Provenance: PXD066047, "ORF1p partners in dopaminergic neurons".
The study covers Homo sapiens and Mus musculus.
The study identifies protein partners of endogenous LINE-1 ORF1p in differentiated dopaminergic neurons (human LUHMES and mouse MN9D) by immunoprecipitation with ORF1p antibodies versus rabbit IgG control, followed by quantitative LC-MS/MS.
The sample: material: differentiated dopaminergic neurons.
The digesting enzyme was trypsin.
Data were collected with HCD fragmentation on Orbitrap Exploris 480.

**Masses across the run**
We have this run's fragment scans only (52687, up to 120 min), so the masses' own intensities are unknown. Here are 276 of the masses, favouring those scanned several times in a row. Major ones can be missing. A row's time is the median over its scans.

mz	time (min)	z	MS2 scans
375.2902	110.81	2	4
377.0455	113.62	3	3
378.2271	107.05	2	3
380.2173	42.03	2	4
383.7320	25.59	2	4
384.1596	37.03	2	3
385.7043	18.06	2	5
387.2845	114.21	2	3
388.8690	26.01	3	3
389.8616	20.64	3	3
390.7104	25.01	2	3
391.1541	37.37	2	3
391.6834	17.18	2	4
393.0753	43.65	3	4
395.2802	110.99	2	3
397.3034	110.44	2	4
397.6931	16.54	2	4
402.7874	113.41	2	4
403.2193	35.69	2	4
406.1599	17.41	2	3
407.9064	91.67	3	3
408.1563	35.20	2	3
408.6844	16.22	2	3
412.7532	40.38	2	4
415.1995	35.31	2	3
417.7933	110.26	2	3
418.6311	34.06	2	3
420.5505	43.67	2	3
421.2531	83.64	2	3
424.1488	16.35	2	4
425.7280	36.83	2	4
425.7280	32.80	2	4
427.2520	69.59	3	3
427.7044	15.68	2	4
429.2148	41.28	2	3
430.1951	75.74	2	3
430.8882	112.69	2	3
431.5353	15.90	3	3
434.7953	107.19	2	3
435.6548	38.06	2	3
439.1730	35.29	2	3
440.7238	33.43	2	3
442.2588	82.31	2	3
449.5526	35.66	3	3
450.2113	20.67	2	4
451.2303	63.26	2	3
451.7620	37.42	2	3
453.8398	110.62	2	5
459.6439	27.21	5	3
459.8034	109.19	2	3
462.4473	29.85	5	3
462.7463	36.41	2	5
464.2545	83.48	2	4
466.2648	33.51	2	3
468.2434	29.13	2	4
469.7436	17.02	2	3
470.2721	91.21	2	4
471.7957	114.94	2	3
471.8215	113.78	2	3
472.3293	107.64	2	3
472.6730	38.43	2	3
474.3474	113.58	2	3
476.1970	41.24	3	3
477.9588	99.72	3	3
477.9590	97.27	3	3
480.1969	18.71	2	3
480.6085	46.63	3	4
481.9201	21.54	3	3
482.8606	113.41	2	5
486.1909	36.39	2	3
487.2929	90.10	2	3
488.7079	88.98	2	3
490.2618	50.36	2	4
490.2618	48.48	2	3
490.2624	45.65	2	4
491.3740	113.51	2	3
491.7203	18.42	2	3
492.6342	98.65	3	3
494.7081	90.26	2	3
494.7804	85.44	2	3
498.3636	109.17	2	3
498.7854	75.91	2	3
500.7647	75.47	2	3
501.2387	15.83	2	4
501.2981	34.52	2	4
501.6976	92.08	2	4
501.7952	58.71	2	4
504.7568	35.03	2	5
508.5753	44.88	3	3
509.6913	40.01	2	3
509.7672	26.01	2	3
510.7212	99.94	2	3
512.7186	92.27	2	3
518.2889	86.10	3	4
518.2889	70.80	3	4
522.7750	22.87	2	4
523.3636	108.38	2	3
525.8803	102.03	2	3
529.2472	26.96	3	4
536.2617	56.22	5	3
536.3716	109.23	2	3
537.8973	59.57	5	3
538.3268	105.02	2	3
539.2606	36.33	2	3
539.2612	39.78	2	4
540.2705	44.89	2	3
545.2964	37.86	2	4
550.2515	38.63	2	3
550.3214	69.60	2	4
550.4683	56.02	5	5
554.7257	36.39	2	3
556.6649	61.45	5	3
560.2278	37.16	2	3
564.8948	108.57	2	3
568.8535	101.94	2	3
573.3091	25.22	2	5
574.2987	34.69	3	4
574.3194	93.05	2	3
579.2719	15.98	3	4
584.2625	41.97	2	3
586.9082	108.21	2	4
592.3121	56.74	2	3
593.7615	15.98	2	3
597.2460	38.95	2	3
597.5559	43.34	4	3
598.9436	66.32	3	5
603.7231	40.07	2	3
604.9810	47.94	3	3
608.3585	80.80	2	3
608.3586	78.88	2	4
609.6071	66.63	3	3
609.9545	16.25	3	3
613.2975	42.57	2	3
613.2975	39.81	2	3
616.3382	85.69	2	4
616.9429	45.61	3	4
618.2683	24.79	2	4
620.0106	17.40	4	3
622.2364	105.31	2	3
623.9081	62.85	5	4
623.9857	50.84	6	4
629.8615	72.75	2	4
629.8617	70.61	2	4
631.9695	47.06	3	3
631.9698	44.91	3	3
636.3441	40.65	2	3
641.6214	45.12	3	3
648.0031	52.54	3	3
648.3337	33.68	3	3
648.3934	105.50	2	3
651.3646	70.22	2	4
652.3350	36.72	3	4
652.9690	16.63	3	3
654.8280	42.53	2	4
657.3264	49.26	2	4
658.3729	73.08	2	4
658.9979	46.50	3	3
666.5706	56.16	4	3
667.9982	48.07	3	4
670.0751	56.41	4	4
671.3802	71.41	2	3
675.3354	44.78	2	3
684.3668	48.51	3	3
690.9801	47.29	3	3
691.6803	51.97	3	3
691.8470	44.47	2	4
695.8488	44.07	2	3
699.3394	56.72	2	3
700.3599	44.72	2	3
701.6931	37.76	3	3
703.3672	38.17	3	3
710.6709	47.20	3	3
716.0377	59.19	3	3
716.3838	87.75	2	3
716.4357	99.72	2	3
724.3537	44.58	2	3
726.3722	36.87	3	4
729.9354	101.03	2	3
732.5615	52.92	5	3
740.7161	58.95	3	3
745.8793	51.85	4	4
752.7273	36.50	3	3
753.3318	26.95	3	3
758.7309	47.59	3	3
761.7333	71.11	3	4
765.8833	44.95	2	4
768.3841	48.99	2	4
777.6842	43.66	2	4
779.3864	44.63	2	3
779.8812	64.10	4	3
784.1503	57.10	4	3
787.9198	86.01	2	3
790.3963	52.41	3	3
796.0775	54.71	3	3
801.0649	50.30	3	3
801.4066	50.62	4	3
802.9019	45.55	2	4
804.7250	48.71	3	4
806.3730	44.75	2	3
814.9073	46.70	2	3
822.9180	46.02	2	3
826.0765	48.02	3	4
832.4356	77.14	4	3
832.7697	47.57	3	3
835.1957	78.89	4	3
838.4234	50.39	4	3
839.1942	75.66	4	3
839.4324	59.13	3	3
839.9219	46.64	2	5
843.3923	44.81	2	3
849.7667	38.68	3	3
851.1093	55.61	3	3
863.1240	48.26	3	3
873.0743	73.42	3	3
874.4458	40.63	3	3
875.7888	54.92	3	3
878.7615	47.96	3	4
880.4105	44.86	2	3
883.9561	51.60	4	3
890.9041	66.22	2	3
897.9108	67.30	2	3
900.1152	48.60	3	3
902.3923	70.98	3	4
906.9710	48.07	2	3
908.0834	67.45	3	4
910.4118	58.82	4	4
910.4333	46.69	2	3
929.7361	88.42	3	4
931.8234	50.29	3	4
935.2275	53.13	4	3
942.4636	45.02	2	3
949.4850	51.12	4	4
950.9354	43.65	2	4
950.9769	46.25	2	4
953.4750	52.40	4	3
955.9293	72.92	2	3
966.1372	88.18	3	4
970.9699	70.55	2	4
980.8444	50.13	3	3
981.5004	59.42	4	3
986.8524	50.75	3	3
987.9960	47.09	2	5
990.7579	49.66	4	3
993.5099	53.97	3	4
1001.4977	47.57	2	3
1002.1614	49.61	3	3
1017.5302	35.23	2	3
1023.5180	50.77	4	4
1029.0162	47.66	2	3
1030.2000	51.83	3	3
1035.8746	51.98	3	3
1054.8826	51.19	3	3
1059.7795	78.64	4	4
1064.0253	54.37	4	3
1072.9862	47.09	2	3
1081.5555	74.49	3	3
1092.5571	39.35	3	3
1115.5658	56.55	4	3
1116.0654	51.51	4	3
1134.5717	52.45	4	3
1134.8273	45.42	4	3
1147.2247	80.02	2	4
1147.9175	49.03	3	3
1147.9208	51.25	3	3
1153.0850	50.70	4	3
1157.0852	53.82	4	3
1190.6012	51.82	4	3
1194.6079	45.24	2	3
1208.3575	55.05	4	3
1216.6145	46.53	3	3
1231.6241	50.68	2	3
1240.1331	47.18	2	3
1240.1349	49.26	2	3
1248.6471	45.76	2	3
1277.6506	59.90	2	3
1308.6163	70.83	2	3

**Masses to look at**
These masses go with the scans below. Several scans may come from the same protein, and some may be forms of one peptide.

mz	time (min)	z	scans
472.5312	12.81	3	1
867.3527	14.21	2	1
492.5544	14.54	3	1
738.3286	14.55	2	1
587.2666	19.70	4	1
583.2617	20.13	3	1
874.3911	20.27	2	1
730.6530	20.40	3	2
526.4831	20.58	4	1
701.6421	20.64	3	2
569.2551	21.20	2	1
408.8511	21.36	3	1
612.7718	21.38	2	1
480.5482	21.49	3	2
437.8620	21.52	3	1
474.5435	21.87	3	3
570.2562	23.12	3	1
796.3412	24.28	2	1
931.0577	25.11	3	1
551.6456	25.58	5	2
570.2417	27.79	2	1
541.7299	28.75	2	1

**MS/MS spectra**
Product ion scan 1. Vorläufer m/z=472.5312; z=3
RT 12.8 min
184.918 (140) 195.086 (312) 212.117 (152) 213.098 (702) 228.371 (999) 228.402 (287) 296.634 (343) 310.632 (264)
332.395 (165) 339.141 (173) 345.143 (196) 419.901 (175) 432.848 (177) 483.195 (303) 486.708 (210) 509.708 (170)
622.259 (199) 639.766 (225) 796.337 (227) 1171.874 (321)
Potential peptides:
- HGSGSGHSSSHGQHG, 0.99
Protein: Hornerin (HRNR, Q86YZ3), a common contaminant
Explained peaks: 195.086 is b2; 213.098 is y2; 310.632 is b7(2+); 339.141 is b4; 345.143 is b8-18(2+); 483.195 is b6; 486.708 is y10-18(2+); 509.708 is b11(2+); 622.259 is y6; 639.766 is y14(2+); 796.337 is y8

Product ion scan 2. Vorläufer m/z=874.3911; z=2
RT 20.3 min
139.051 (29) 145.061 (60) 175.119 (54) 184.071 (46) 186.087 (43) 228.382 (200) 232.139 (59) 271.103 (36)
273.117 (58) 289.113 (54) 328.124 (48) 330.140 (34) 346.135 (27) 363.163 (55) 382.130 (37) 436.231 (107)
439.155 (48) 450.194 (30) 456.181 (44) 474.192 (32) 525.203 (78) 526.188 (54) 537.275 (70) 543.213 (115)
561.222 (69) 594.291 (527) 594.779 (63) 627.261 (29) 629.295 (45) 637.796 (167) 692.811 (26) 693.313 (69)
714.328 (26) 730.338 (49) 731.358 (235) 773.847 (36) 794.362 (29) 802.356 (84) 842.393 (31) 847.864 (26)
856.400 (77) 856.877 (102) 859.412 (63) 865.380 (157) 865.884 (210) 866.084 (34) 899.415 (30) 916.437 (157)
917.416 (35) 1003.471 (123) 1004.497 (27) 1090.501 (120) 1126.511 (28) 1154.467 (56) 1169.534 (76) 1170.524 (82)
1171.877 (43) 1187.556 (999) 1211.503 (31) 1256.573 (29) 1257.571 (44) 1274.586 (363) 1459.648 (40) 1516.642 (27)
Potential peptides:
- GSGSGQSPSSGQHGTGFGR, 0.99
Protein: Hornerin (HRNR, Q86YZ3), a common contaminant
Explained peaks: 145.061 is b2; 175.119 is y1; 184.071 is b3-18; 186.087 is GQ internal; 232.139 is y2; 271.103 is b4-18; 273.117 is SGQ internal; 289.113 is b4; 328.124 is b5-18; 330.140 is GSGQ internal; 346.135 is b5; 363.163 is GTGF internal; 436.231 is y4; 456.181 is b6-18; 474.192 is b6; 537.275 is y5; 543.213 is b7-18; 561.222 is b7; 594.291 is y6; 637.796 is y13(2+); 692.811 is y14-18(2+); 693.313 is y14-17(2+); 714.328 is y7-17; 730.338 is y15(2+); 731.358 is y7; 773.847 is y16(2+); 802.356 is y17(2+); 842.393 is y8-17; 859.412 is y8; 865.380 is parent-18(2+); 865.884 is parent-17(2+); 899.415 is y9-17; 916.437 is y9; 1003.471 is y10; 1090.501 is y11; 1154.467 is b13; 1169.534 is y12-18; 1170.524 is y12-17; 1187.556 is y12; 1211.503 is b14; 1256.573 is y13-18; 1257.571 is y13-17; 1274.586 is y13; 1459.648 is y15; 1516.642 is b17

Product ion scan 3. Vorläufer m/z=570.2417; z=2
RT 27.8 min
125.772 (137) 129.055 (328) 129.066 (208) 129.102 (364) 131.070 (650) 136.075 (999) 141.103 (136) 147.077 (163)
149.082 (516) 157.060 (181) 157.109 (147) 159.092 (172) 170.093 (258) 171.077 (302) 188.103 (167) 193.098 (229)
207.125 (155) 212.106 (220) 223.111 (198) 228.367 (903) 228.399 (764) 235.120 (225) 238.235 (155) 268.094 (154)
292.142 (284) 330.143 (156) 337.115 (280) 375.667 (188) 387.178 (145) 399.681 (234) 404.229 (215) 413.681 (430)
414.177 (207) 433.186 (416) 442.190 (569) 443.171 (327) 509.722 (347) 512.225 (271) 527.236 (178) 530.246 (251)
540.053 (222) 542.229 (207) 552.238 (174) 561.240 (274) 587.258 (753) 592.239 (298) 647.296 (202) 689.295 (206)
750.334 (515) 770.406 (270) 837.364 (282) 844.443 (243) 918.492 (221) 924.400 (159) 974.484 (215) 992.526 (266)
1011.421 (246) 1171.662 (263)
Potential peptides:
- QSSSYGPHGYG, 0.99
Protein: Hornerin (HRNR, Q86YZ3), a common contaminant
Explained peaks: 136.075 is imm. Y; 188.103 is a2; 292.142 is GPH internal; 375.667 is y7(2+); 413.681 is b8-18(2+); 414.177 is b8-17(2+); 433.186 is y4; 442.190 is b9-18(2+); 530.246 is y5; 561.240 is parent-18(2+); 587.258 is y6; 592.239 is b6-18; 689.295 is b7-18; 750.334 is y7; 837.364 is y8; 924.400 is y9; 1011.421 is y10

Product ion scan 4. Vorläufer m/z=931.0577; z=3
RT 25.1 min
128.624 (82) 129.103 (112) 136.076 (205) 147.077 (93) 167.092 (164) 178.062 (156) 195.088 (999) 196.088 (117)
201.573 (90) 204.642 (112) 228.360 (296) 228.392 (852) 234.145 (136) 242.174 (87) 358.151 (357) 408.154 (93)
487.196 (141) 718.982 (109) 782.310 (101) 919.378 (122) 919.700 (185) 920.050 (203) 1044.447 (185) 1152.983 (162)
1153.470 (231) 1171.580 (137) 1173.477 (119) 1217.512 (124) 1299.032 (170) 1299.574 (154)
Potential peptides:
- GHYESGSGQTSGFGQ(+0.98)HESGSGQSSGYSK, 0.20
- GHYESGSGQ(+0.98)TSGFGQHESGSGQSSGYSK, 0.20
- GHYESGSGQTSGFGQHESGSGQSSGYSK as its M+1 isotope, 0.10
Protein: Hornerin (HRNR, Q86YZ3), a common contaminant, if the peptide is right
Explained peaks, assuming the first: 129.103 is y1-18; 136.076 is imm. Y; 167.092 is a2; 195.088 is b2; 196.088 is b2 iso1; 234.145 is y2; 358.151 is b3; 487.196 is b4; 1044.447 is y11; 1152.983 is y24(2+); 1217.512 is y25(2+); 1299.032 is y26(2+)

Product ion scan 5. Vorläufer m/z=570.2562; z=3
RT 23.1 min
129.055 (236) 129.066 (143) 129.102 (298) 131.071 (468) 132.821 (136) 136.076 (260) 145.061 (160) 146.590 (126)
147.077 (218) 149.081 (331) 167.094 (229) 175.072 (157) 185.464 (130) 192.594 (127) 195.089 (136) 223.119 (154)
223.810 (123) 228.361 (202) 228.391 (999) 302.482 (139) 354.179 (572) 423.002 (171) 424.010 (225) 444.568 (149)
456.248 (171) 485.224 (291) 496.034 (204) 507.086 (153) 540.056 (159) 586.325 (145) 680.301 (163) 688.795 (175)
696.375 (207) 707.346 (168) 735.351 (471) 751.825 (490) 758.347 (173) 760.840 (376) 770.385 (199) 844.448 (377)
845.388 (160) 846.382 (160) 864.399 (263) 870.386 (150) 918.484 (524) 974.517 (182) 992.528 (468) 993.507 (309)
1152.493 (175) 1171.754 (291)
Potential peptides:
- SSSRGPYESGSGHSSGLG, 0.90
Protein: Hornerin (HRNR, Q86YZ3), a common contaminant
Explained peaks: 136.076 is imm. Y; 147.077 is a2; 175.072 is b2; 688.795 is b14(2+); 735.351 is b7; 751.825 is b16-18(2+); 758.347 is y9; 760.840 is b16(2+); 845.388 is y10; 846.382 is b8-18; 864.399 is b8; 1152.493 is b12

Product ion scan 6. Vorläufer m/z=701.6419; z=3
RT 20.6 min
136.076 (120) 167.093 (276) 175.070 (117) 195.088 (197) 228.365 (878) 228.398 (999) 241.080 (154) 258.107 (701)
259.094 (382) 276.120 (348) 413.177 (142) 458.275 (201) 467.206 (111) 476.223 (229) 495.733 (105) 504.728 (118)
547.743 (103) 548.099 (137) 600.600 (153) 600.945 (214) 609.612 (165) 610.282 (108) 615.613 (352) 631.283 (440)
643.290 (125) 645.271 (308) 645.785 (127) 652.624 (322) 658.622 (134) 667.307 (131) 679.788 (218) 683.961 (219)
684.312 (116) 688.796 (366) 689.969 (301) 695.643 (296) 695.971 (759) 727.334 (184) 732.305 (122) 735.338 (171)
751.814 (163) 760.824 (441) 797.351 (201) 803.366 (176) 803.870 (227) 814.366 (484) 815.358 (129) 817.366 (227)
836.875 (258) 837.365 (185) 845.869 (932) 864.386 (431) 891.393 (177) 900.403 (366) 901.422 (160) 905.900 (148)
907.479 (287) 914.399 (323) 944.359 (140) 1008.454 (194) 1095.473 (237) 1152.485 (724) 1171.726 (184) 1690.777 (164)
Relative to scan 5, the neutral mass is about 394.16 Da heavier. The peaks in common include scan 5's b2, b7, b8, b12, b14(2+) and b16(2+).
Potential peptides:
- SSSRGPYESGSGHSSGLGHQE, 0.98
Protein: Hornerin (HRNR, Q86YZ3), a common contaminant
Explained peaks: 136.076 is imm. Y; 167.093 is GH-28 internal; 175.070 is b2; 195.088 is GH internal; 258.107 is y2-18; 259.094 is y2-17; 276.120 is y2; 413.177 is y3; 467.206 is b9-18(2+); 476.223 is y9(2+); 495.733 is y10-18(2+); 504.728 is b10(2+); 645.271 is b13(2+); 679.788 is b14-18(2+); 688.796 is b14(2+); 695.643 is parent-18(3+); 695.971 is parent-17(3+); 727.334 is y7; 732.305 is b15(2+); 735.338 is b7; 751.814 is b16-18(2+); 760.824 is b16(2+); 797.351 is y8-17; 814.366 is y8; 817.366 is b17(2+); 836.875 is b18-18(2+); 837.365 is b18-17(2+); 845.869 is b18(2+); 864.386 is b8; 905.900 is b19-17(2+); 914.399 is b19(2+); 1008.454 is b10; 1095.473 is b11; 1152.485 is b12

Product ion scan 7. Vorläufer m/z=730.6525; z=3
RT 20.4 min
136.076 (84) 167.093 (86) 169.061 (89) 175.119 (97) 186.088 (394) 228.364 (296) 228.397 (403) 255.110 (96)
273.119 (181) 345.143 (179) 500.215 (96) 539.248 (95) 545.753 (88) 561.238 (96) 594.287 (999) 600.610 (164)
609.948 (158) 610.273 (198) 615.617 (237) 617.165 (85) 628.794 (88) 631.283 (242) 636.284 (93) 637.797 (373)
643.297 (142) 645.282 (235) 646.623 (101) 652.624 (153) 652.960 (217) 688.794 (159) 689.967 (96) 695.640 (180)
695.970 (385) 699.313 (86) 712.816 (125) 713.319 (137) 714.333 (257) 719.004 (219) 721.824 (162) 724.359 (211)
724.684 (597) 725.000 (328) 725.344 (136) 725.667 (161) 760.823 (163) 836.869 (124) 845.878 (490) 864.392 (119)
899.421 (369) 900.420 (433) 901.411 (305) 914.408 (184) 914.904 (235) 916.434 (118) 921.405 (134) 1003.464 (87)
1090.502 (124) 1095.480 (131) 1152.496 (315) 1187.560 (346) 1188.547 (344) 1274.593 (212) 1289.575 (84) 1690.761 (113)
Against scan 6, the neutral mass is about 87.03 Da heavier. Recurring here: that scan's b8, b11, b12, b13(2+), b14(2+), b16(2+), b18(2+) and b19(2+). Shifted by that mass: that scan's y3 to 500.215 (y4 here), y8 to 901.411 (y9 here).
Potential peptides:
- SSSRGPYESGSGHSSGLGHQES, 0.90
Protein: Hornerin (HRNR, Q86YZ3), a common contaminant
Explained peaks: 136.076 is imm. Y; 345.143 is y3-18; 500.215 is y4; 539.248 is y11-18(2+); 636.284 is b13-18(2+); 645.282 is b13(2+); 688.794 is b14(2+); 760.823 is b16(2+); 836.869 is b18-18(2+); 845.878 is b18(2+); 864.392 is b8; 901.411 is y9; 914.408 is b19(2+); 914.904 is b19(2+) iso1; 1095.480 is b11; 1152.496 is b12; 1289.575 is b13; 1690.761 is b18

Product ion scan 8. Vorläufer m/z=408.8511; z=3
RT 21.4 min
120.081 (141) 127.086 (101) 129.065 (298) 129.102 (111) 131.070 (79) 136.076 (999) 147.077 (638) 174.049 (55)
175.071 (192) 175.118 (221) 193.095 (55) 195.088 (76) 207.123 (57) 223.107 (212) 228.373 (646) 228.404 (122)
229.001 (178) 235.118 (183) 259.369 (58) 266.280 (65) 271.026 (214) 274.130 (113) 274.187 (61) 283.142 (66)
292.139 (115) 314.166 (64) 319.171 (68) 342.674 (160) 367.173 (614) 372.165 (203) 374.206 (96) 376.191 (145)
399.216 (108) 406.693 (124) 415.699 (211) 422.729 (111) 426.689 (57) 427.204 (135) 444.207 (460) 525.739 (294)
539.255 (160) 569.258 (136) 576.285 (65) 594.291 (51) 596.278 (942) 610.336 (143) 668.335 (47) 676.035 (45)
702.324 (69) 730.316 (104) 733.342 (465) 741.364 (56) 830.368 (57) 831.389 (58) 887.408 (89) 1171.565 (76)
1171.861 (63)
Potential peptides:
- SSYGPHGYGSGR, 0.99
Protein: Hornerin (HRNR, Q86YZ3), a common contaminant
Explained peaks: 136.076 is imm. Y; 147.077 is a2; 175.071 is b2; 175.118 is y1; 195.088 is HG internal; 207.123 is PH-28 internal; 235.118 is PH internal; 292.139 is GPH internal; 319.171 is y3; 367.173 is y7(2+); 376.191 is y4; 406.693 is y8-18(2+); 415.699 is y8(2+); 444.207 is y9(2+); 525.739 is y10(2+); 539.255 is y5; 569.258 is y11(2+); 596.278 is y6; 733.342 is y7; 887.408 is y9

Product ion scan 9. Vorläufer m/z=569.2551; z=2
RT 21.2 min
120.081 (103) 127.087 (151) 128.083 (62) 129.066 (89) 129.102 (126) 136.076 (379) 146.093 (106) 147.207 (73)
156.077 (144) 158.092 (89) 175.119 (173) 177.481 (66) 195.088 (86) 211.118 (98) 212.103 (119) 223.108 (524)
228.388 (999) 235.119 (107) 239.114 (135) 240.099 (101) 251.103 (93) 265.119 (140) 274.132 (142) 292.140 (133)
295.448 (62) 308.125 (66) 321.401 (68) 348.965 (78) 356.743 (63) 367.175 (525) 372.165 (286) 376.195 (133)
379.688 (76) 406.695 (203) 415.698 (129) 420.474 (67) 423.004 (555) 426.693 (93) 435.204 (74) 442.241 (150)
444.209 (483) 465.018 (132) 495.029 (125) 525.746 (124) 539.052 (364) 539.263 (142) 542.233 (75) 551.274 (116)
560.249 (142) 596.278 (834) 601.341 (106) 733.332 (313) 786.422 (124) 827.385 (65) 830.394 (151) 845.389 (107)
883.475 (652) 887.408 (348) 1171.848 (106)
Compared with scan 8, the neutral mass is about 87.04 Da lighter. Recurring here: scan 8's y5, y6, y7, y7(2+), y8(2+), y9, y9(2+) and y10(2+).
Potential peptides:
- SYGPHGYGSGR, 0.99
Protein: Hornerin (HRNR, Q86YZ3), a common contaminant
Explained peaks: 136.076 is imm. Y; 158.092 is y1-17; 175.119 is y1; 195.088 is HG internal; 223.108 is a2; 235.119 is PH internal; 251.103 is b2; 292.140 is GPH internal; 308.125 is b3; 367.175 is y7(2+); 376.195 is y4; 406.695 is y8-18(2+); 415.698 is y8(2+); 435.204 is y9-18(2+); 444.209 is y9(2+); 525.746 is y10(2+); 539.263 is y5; 542.233 is b5; 560.249 is parent-18(2+); 596.278 is y6; 733.332 is y7; 830.394 is y8; 887.408 is y9

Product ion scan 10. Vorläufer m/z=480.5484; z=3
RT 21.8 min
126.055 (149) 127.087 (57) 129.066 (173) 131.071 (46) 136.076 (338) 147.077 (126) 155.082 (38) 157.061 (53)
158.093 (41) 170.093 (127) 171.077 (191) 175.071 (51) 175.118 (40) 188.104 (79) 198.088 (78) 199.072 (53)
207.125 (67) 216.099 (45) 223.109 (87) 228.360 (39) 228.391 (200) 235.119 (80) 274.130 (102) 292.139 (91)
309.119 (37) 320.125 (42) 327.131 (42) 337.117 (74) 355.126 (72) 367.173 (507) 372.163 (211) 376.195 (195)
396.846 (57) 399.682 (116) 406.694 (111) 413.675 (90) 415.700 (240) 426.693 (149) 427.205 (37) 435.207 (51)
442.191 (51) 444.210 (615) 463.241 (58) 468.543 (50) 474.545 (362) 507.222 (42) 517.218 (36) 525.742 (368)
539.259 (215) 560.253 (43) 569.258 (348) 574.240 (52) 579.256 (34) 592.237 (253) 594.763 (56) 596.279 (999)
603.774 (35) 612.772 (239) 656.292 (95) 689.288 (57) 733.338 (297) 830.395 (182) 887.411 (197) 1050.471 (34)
Against scan 8, this peptide measures about 215.09 Da heavier. Recurring here: that scan's y6, y7, y7(2+), y8(2+), y9, y9(2+), y10(2+) and y11(2+).
Potential peptides:
- QSSSYGPHGYGSGR, 0.99
Protein: Hornerin (HRNR, Q86YZ3), a common contaminant
Explained peaks: 127.087 is GP-28 internal; 136.076 is imm. Y; 147.077 is SS-28 internal; 155.082 is GP internal; 157.061 is SS-18 internal; 158.093 is y1-17; 175.071 is SS internal; 175.118 is y1; 188.104 is a2; 198.088 is b2-18; 199.072 is b2-17; 207.125 is PH-28 internal; 216.099 is b2; 235.119 is PH internal; 292.139 is GPH internal; 367.173 is y7(2+); 376.195 is y4; 406.694 is y8-18(2+); 413.675 is b8-18(2+); 415.700 is y8(2+); 435.207 is y9-18(2+); 442.191 is b9-18(2+); 444.210 is y9(2+); 474.545 is parent-18(3+); 525.742 is y10(2+); 539.259 is y5; 560.253 is y11-18(2+); 569.258 is y11(2+); 579.256 is y6-17; 592.237 is b6-18; 596.279 is y6; 603.774 is y12-18(2+); 612.772 is y12(2+); 656.292 is y13(2+); 689.288 is b7-18; 733.338 is y7; 830.395 is y8; 887.411 is y9; 1050.471 is y10

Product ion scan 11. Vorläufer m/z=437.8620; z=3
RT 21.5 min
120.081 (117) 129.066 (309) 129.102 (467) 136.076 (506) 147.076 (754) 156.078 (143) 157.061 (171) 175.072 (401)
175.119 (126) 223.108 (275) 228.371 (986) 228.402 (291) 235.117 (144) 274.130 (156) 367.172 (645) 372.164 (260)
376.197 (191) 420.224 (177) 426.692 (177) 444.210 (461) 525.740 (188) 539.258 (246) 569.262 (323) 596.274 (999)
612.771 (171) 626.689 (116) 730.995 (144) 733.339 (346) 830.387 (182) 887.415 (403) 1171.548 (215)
Compared with scan 8, this peptide measures about 87.03 Da heavier. Recurring here: that scan's y5, y6, y7, y7(2+), y9, y9(2+), y10(2+) and y11(2+).
Potential peptides:
- SSSYGPHGYGSGR, 0.99
Protein: Hornerin (HRNR, Q86YZ3), a common contaminant
Explained peaks: 136.076 is imm. Y; 147.076 is a2; 157.061 is b2-18; 175.072 is b2; 175.119 is y1; 235.117 is PH internal; 367.172 is y7(2+); 376.197 is y4; 444.210 is y9(2+); 525.740 is y10(2+); 539.258 is y5; 569.262 is y11(2+); 596.274 is y6; 612.771 is y12(2+); 733.339 is y7; 830.387 is y8; 887.415 is y9

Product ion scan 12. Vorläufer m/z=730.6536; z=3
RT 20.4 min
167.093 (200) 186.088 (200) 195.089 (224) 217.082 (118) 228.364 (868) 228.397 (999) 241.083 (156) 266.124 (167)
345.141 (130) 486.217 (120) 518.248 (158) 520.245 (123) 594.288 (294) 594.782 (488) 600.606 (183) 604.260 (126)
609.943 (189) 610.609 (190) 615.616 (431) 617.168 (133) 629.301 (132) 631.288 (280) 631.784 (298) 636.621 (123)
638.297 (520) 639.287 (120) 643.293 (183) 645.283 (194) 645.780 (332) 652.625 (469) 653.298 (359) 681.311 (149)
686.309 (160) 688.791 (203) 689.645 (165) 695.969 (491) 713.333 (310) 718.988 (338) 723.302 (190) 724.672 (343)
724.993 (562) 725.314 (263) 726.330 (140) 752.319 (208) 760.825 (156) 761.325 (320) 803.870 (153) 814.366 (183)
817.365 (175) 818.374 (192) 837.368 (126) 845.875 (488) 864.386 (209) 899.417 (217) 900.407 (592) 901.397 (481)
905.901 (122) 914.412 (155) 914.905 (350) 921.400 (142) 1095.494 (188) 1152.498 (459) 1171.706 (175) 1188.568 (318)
The same precursor as scan 7 and at about the same time. The peaks in common include that scan's b8, b12, b13(2+), b14(2+), b16(2+), b18(2+), b19(2+) and y9.
Potential peptides:
- SSSRGPYESGSGHSSGLGHQES, 0.90
Protein: Hornerin (HRNR, Q86YZ3), a common contaminant
Explained peaks: 217.082 is y2-18; 345.141 is y3-18; 645.283 is b13(2+); 653.298 is y6-17; 688.791 is b14(2+); 723.302 is b15-18(2+); 752.319 is b16-17(2+); 760.825 is b16(2+); 814.366 is y8; 817.365 is b17(2+); 837.368 is b18-17(2+); 845.875 is b18(2+); 864.386 is b8; 901.397 is y9; 905.901 is b19-17(2+); 914.412 is b19(2+); 1095.494 is y11; 1152.498 is b12

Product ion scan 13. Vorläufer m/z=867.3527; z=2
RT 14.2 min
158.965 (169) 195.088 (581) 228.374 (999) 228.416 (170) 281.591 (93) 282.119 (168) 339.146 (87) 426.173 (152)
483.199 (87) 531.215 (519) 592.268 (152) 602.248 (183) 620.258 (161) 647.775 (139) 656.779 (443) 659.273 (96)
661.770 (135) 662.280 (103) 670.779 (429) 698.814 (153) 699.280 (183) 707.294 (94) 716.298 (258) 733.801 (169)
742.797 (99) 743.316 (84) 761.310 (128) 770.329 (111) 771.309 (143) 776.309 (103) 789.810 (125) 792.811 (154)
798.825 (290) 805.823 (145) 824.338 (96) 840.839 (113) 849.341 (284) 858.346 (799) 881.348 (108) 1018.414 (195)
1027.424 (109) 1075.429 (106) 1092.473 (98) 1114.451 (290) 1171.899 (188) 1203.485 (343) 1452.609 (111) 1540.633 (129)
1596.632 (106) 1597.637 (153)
Relative to scan 1, the neutral mass is about 318.12 Da heavier. Recurring here: scan 1's b2, b4 and b6. Moved by the same mass, divided by the ion's charge: that scan's y2 to 531.215 (y6 here), y8 to 1114.451 (y12 here), y14(2+) to 798.825 (y18(2+) here).
Potential peptides:
- HGSGSGHSSSHGQHGSGSS, 0.99
Protein: Hornerin (HRNR, Q86YZ3), a common contaminant
Explained peaks: 195.088 is b2; 282.119 is b3; 339.146 is b4; 426.173 is b5; 483.199 is b6; 531.215 is y6; 602.248 is b13(2+); 620.258 is b7; 659.273 is y7; 661.770 is b14-18(2+); 670.779 is b14(2+); 699.280 is b15(2+); 707.294 is b8; 716.298 is y8; 733.801 is b16-18(2+); 742.797 is b16(2+); 761.310 is y17-18(2+); 771.309 is b17(2+); 776.309 is b9-18; 789.810 is y18-18(2+); 798.825 is y18(2+); 805.823 is b18-18(2+); 858.346 is parent-18(2+); 881.348 is b10; 1018.414 is b11; 1027.424 is y11; 1075.429 is b12; 1114.451 is y12; 1203.485 is b13; 1452.609 is y16; 1596.632 is y18; 1597.637 is y18 iso1

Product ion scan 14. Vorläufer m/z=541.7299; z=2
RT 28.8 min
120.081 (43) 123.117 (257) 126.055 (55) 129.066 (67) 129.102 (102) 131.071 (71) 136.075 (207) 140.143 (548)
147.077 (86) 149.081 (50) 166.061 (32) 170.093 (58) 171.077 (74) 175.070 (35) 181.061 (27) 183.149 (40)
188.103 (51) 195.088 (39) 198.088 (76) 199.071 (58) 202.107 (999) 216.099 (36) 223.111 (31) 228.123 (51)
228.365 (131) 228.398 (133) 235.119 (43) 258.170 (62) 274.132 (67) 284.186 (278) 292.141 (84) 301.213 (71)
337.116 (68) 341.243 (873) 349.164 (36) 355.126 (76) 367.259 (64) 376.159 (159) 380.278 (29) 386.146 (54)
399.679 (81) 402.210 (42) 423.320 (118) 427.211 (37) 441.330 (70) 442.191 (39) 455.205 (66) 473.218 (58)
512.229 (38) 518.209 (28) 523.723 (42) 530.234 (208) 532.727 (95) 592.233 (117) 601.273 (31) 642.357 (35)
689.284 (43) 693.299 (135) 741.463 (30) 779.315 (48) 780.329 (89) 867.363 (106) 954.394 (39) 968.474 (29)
Compared with scan 3, this peptide measures about 57.02 Da lighter. Shifted by that mass: that scan's y4 to 376.159 (y3 here), y5 to 473.218 (y4 here), y6 to 530.234 (y5 here), y7 to 693.299 (y6 here), y8 to 780.329 (y7 here).
Potential peptides:
- QSSSYGPHGY, 0.99
Protein: Hornerin (HRNR, Q86YZ3), a common contaminant
Explained peaks: 136.075 is imm. Y; 188.103 is a2; 198.088 is b2-18; 199.071 is b2-17; 216.099 is b2; 292.141 is GPH internal; 349.164 is GPHG internal; 376.159 is y3; 442.191 is b9-18(2+); 455.205 is y4-18; 473.218 is y4; 530.234 is y5; 532.727 is parent-18(2+); 592.233 is b6-18; 689.284 is b7-18; 693.299 is y6; 780.329 is y7; 867.363 is y8; 954.394 is y9

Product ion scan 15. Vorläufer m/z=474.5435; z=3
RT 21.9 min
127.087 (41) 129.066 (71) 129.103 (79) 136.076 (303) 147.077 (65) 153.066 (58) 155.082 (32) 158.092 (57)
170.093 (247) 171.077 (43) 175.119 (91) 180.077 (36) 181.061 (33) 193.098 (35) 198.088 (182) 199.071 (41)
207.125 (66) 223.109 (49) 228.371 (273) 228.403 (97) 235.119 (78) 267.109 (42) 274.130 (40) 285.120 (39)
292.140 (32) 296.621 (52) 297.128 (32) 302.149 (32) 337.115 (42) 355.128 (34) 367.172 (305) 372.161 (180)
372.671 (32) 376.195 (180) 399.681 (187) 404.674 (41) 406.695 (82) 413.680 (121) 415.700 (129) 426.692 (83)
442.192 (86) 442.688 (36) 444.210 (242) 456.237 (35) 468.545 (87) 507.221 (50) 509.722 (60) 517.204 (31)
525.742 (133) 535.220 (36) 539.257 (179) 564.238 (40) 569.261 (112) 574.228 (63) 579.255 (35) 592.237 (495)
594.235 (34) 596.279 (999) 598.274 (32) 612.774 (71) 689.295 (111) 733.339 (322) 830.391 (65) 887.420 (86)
Relative to scan 10, the neutral mass is about 18.01 Da lighter. Recurring here: scan 10's y7(2+), y8, y8(2+), y9, y9(2+), y10(2+), y11(2+) and y12(2+). Shifted by that mass: that scan's b2 to 198.088.
Potential peptides:
- QS(-18.01)SSYGPHGYGSGR, 0.90
Protein: Hornerin (HRNR, Q86YZ3), a common contaminant
Explained peaks: 127.087 is GP-28 internal; 136.076 is imm. Y; 155.082 is GP internal; 158.092 is y1-17; 170.093 is a2; 175.119 is y1; 180.077 is b2-18; 181.061 is b2-17; 198.088 is b2; 207.125 is PH-28 internal; 235.119 is PH internal; 267.109 is b3-18; 285.120 is b3; 292.140 is GPH internal; 302.149 is y3-17; 355.128 is b4-17; 367.172 is y7(2+); 376.195 is y4; 404.674 is b8-18(2+); 406.695 is y8-18(2+); 413.680 is b8(2+); 415.700 is y8(2+); 442.192 is b9(2+); 444.210 is y9(2+); 468.545 is parent-18(3+); 507.221 is a5; 517.204 is b5-18; 525.742 is y10(2+); 535.220 is b5; 539.257 is y5; 569.261 is y11(2+); 574.228 is b6-18; 579.255 is y6-17; 592.237 is b6; 596.279 is y6; 612.774 is y12(2+); 689.295 is b7; 733.339 is y7; 830.391 is y8; 887.420 is y9

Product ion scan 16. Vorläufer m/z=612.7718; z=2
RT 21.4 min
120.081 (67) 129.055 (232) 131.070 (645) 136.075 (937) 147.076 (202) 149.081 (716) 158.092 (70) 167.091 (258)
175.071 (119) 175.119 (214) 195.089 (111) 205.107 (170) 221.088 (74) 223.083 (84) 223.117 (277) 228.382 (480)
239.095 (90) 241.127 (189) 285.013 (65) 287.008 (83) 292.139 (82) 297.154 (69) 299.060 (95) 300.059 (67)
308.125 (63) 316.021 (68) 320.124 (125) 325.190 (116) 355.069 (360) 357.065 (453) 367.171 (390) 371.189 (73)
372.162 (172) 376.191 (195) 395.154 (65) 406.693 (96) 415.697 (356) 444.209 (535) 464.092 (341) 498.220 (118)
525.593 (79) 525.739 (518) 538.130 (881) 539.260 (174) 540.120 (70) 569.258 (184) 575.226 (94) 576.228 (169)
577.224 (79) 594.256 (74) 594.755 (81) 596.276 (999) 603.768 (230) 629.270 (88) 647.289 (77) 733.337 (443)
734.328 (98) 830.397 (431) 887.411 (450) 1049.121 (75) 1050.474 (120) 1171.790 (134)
Same neutral mass as scan 8, at another charge and at about the same time. Recurring here: scan 8's y6, y7, y7(2+), y8(2+), y9, y9(2+), y10(2+) and y11(2+).
Potential peptides:
- SSYGPHGYGSGR, 0.99
Protein: Hornerin (HRNR, Q86YZ3), a common contaminant
Explained peaks: 136.075 is imm. Y; 147.076 is a2; 158.092 is y1-17; 167.091 is HG-28 internal; 175.071 is b2; 175.119 is y1; 195.089 is HG internal; 292.139 is GPH internal; 308.125 is SYG internal; 320.124 is b3-18; 367.171 is y7(2+); 376.191 is y4; 395.154 is b4; 406.693 is y8-18(2+); 415.697 is y8(2+); 444.209 is y9(2+); 525.739 is y10(2+); 539.260 is y5; 569.258 is y11(2+); 596.276 is y6; 603.768 is parent-18(2+); 629.270 is b6; 733.337 is y7; 830.397 is y8; 887.411 is y9; 1050.474 is y10

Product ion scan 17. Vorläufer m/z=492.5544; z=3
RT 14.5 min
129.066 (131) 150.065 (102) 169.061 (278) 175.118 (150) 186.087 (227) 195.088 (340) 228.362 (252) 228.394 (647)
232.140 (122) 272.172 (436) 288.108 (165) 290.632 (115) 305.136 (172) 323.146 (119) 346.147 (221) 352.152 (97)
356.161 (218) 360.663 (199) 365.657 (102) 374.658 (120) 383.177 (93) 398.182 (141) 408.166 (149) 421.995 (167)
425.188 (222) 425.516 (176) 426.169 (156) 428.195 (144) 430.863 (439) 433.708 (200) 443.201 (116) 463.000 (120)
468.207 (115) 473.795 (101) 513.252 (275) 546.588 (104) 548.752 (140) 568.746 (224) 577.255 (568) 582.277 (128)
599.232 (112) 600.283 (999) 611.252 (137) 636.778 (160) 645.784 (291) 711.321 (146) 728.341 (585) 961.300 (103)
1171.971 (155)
Potential peptides:
- GQHGSGSHQSSGHGR, 0.99
Protein: Hornerin (HRNR, Q86YZ3), a common contaminant
Explained peaks: 169.061 is b2-17; 175.118 is y1; 186.087 is b2; 195.088 is HG internal; 232.140 is y2; 305.136 is b3-18; 323.146 is b3; 356.161 is y7-17(2+); 365.657 is b8-18(2+); 374.658 is b8(2+); 430.863 is y13(3+); 468.207 is y9-17(2+); 513.252 is y5; 548.752 is y11(2+); 568.746 is y12-17(2+); 577.255 is y12(2+); 582.277 is y6-18; 600.283 is y6; 611.252 is b7; 636.778 is y13-18(2+); 645.784 is y13(2+); 711.321 is y7-17; 728.341 is y7

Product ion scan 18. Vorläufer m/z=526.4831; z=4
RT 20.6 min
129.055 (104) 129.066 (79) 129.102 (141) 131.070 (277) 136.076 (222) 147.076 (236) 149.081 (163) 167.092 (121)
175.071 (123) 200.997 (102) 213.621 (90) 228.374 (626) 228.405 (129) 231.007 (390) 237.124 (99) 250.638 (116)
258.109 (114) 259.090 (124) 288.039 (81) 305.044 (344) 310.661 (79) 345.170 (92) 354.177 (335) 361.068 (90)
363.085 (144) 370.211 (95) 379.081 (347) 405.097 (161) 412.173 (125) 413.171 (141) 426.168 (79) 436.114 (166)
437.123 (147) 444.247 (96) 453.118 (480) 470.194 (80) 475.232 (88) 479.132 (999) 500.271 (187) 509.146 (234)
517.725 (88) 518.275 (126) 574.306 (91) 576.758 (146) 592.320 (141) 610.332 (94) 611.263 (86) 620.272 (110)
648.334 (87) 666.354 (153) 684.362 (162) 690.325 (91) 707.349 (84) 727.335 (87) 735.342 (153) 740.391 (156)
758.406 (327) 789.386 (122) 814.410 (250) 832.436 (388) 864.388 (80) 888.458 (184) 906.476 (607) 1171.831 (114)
The same neutral mass as scan 6, at another charge and at about the same time. The peaks in common include scan 6's b2, b7, b8, y3 and y7.
Potential peptides:
- SSSRGPYESGSGHSSGLGHQE, 0.90
Protein: Hornerin (HRNR, Q86YZ3), a common contaminant
Explained peaks: 136.076 is imm. Y; 147.076 is a2; 175.071 is b2; 258.109 is y2-18; 259.090 is y2-17; 413.171 is y3; 470.194 is y4; 475.232 is b5; 576.758 is b12(2+); 611.263 is y13-18(2+); 620.272 is y13(2+); 707.349 is a7; 727.335 is y7; 735.342 is b7; 864.388 is b8

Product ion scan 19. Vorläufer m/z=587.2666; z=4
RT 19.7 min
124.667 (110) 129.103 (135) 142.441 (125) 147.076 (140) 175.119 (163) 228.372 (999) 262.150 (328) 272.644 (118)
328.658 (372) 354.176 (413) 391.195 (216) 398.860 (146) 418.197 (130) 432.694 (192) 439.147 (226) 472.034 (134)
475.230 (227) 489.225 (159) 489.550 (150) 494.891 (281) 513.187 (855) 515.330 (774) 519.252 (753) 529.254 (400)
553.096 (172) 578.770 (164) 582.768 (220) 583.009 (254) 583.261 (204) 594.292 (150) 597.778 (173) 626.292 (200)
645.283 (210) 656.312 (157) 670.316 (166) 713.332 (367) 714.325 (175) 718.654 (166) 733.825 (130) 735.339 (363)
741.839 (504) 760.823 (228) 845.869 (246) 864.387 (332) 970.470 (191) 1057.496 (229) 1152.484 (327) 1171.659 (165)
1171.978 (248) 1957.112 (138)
Against scan 12, this peptide measures about 156.10 Da heavier. Shared peaks include that scan's b8, b12, b13(2+), b16(2+) and b18(2+). Shifted by that mass: scan 12's y8 to 970.470 (y9 here), y9 to 1057.496 (y10 here).
Potential peptides:
- SSSRGPYESGSGHSSGLGHQESR, 0.99
Protein: Hornerin (HRNR, Q86YZ3), a common contaminant
Explained peaks: 147.076 is a2; 175.119 is y1; 262.150 is y2; 328.658 is y5(2+); 391.195 is y3; 398.860 is y11(3+); 418.197 is b4; 432.694 is b8(2+); 475.230 is b5; 494.891 is y15(3+); 519.252 is y4; 529.254 is y10(2+); 582.768 is parent-18(4+); 583.009 is parent-17(4+); 583.261 is parent-17(4+) iso1; 597.778 is y11(2+); 626.292 is y12(2+); 645.283 is b13(2+); 656.312 is y5; 713.332 is y6; 735.339 is b7; 741.839 is y15(2+); 760.823 is b16(2+); 845.869 is b18(2+); 864.387 is b8; 970.470 is y9; 1057.496 is y10; 1152.484 is b12

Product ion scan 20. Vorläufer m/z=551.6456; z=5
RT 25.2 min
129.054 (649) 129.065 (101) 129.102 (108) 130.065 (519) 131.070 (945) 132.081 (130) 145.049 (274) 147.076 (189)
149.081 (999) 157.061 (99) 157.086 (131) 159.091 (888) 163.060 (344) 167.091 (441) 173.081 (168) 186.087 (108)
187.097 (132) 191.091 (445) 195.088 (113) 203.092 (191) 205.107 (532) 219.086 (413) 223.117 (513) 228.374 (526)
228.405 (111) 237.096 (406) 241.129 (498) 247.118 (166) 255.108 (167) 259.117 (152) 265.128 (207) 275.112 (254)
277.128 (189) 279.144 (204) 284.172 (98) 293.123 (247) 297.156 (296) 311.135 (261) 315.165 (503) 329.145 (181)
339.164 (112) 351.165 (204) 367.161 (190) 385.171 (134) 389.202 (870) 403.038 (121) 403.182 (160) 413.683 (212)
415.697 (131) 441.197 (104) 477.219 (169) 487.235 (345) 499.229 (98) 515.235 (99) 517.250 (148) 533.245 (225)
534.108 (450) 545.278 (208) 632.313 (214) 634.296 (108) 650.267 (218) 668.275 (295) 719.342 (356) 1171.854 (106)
Potential peptides:
- GQHGSGSGWSSSNGPHGSVSGQSSGFGHK, 0.90
Protein: Hornerin (HRNR, Q86YZ3), a common contaminant
Explained peaks: 129.102 is y1-18; 159.091 is imm. W; 186.087 is b2; 284.172 is y2; 351.165 is y7-18(2+); 415.697 is y8-17(2+); 487.235 is y10-18(2+); 545.278 is y5; 632.313 is y6; 634.296 is y20(3+); 650.267 is b8-18; 668.275 is b8; 719.342 is y7

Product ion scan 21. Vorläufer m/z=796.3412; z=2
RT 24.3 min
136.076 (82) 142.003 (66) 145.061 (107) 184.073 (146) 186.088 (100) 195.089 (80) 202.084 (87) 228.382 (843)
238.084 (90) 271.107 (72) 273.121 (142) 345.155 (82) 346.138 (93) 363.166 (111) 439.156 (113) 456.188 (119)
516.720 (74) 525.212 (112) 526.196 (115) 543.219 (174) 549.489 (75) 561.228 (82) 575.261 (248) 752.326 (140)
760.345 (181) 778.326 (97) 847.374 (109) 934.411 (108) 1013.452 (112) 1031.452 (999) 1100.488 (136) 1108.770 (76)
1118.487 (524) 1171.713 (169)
Against scan 2, the neutral mass is about 156.10 Da lighter. Recurring here: that scan's b2, b5 and b7. Shifted by that mass: scan 2's y7 to 575.261 (y6 here), y9 to 760.345 (y8 here), y10 to 847.374 (y9 here), y11 to 934.411 (y10 here), y12 to 1031.452 (y11 here).
Potential peptides:
- GSGSGQSPSSGQHGTGFG, 0.99
Protein: Hornerin (HRNR, Q86YZ3), a common contaminant
Explained peaks: 145.061 is b2; 184.073 is b3-18; 186.088 is GQ internal; 195.089 is HG internal; 202.084 is b3; 271.107 is b4-18; 273.121 is SGQ internal; 346.138 is b5; 363.166 is y4-18; 456.188 is b6-18; 543.219 is b7-18; 561.228 is b7; 575.261 is y6; 760.345 is y8; 847.374 is y9; 934.411 is y10; 1013.452 is y11-18; 1031.452 is y11; 1100.488 is y12-18; 1118.487 is y12

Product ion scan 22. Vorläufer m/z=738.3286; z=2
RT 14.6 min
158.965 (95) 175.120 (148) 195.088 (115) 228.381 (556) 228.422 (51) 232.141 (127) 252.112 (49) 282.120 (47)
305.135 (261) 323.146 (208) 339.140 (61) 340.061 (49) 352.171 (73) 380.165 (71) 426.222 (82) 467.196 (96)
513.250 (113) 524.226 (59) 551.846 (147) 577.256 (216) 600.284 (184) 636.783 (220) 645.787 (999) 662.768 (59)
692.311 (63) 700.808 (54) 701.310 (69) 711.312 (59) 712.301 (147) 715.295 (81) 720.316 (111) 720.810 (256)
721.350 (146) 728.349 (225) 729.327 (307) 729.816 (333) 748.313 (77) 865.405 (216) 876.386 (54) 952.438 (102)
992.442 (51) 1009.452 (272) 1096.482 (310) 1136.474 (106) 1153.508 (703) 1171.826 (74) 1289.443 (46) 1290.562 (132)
The same neutral mass as scan 17, at another charge and at about the same time. The peaks in common include that scan's b3, y1, y2, y5, y6, y7, y12(2+) and y13(2+).
Potential peptides:
- GQHGSGSHQSSGHGR, 0.99
Protein: Hornerin (HRNR, Q86YZ3), a common contaminant
Explained peaks: 175.120 is y1; 195.088 is HG internal; 232.141 is y2; 282.120 is HGS internal; 305.135 is b3-18; 323.146 is b3; 339.140 is HGSG internal; 352.171 is y3-17; 380.165 is b4; 426.222 is y4; 467.196 is b5; 513.250 is y5; 524.226 is b6; 577.256 is y12(2+); 600.284 is y6; 636.783 is y13-18(2+); 645.787 is y13(2+); 700.808 is y14-18(2+); 701.310 is y14-17(2+); 711.312 is y7-17; 720.316 is a8; 728.349 is y7; 729.327 is parent-18(2+); 729.816 is parent-17(2+); 748.313 is b8; 865.405 is y8; 876.386 is b9; 952.438 is y9; 992.442 is y10-17; 1009.452 is y10; 1096.482 is y11; 1136.474 is y12-17; 1153.508 is y12; 1290.562 is y13

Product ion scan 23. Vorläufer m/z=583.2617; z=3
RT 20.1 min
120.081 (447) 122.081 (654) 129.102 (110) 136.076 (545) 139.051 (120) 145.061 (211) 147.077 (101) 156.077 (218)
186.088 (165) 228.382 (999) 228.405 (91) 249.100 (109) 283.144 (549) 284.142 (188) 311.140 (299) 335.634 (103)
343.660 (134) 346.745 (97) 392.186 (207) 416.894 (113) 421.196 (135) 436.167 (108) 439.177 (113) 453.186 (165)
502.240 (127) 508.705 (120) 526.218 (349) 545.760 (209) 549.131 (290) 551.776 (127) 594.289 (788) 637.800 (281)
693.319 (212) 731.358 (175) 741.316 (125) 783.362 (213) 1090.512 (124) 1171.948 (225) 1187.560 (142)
The same neutral mass as scan 2, in a different charge state and at about the same time. The peaks in common include that scan's b2, y7, y11, y12 and y13(2+).
Potential peptides:
- GSGSGQSPSSGQHGTGFGR, 0.90
Protein: Hornerin (HRNR, Q86YZ3), a common contaminant
Explained peaks: 120.081 is imm. F; 145.061 is b2; 502.240 is y10(2+); 545.760 is y11(2+); 637.800 is y13(2+); 693.319 is y14-17(2+); 731.358 is y7; 1090.512 is y11; 1187.560 is y12

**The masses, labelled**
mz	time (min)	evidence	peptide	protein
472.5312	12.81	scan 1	HGSGSGHSSSHGQHG	HRNR, a contaminant
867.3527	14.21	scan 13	HGSGSGHSSSHGQHGSGSS	HRNR, a contaminant
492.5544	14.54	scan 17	GQHGSGSHQSSGHGR	HRNR, a contaminant
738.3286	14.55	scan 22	GQHGSGSHQSSGHGR	HRNR, a contaminant
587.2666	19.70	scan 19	SSSRGPYESGSGHSSGLGHQESR	HRNR, a contaminant
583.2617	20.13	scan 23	GSGSGQSPSSGQHGTGFGR	HRNR, a contaminant
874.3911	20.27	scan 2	GSGSGQSPSSGQHGTGFGR	HRNR, a contaminant
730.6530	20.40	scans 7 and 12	SSSRGPYESGSGHSSGLGHQES	HRNR, a contaminant
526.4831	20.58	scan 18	SSSRGPYESGSGHSSGLGHQE	HRNR, a contaminant
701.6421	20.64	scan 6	SSSRGPYESGSGHSSGLGHQE	HRNR, a contaminant
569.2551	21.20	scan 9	SYGPHGYGSGR	HRNR, a contaminant
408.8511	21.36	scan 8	SSYGPHGYGSGR	HRNR, a contaminant
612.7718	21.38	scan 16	SSYGPHGYGSGR	HRNR, a contaminant
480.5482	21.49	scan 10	QSSSYGPHGYGSGR	HRNR, a contaminant
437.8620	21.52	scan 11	SSSYGPHGYGSGR	HRNR, a contaminant
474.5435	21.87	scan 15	QS(-18.01)SSYGPHGYGSGR	HRNR, a contaminant
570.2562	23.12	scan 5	SSSRGPYESGSGHSSGLG	HRNR, a contaminant
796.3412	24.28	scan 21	GSGSGQSPSSGQHGTGFG	HRNR, a contaminant
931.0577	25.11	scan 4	GHYESGSGQTSGFGQ(+0.98)HESGSGQSSGYSK (only a guess)	HRNR, a contaminant, if the peptide is right
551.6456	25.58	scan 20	GQHGSGSGWSSSNGPHGSVSGQSSGFGHK	HRNR, a contaminant
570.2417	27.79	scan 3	QSSSYGPHGYG	HRNR, a contaminant
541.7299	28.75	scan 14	QSSSYGPHGY	HRNR, a contaminant

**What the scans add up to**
- Scans 1, 2, 3, 5, 6, 7, 8, 9, 10, 11, 12, 13, 14, 15, 16, 17, 18, 19, 20, 21, 22 and 23: 16 peptides of Hornerin (HRNR, Q86YZ3), a common contaminant. These scans cover residues 312-330, 430-448, 554-590, 676-704 and 753-767 of its 2850 residues. Scan 4 may belong here too.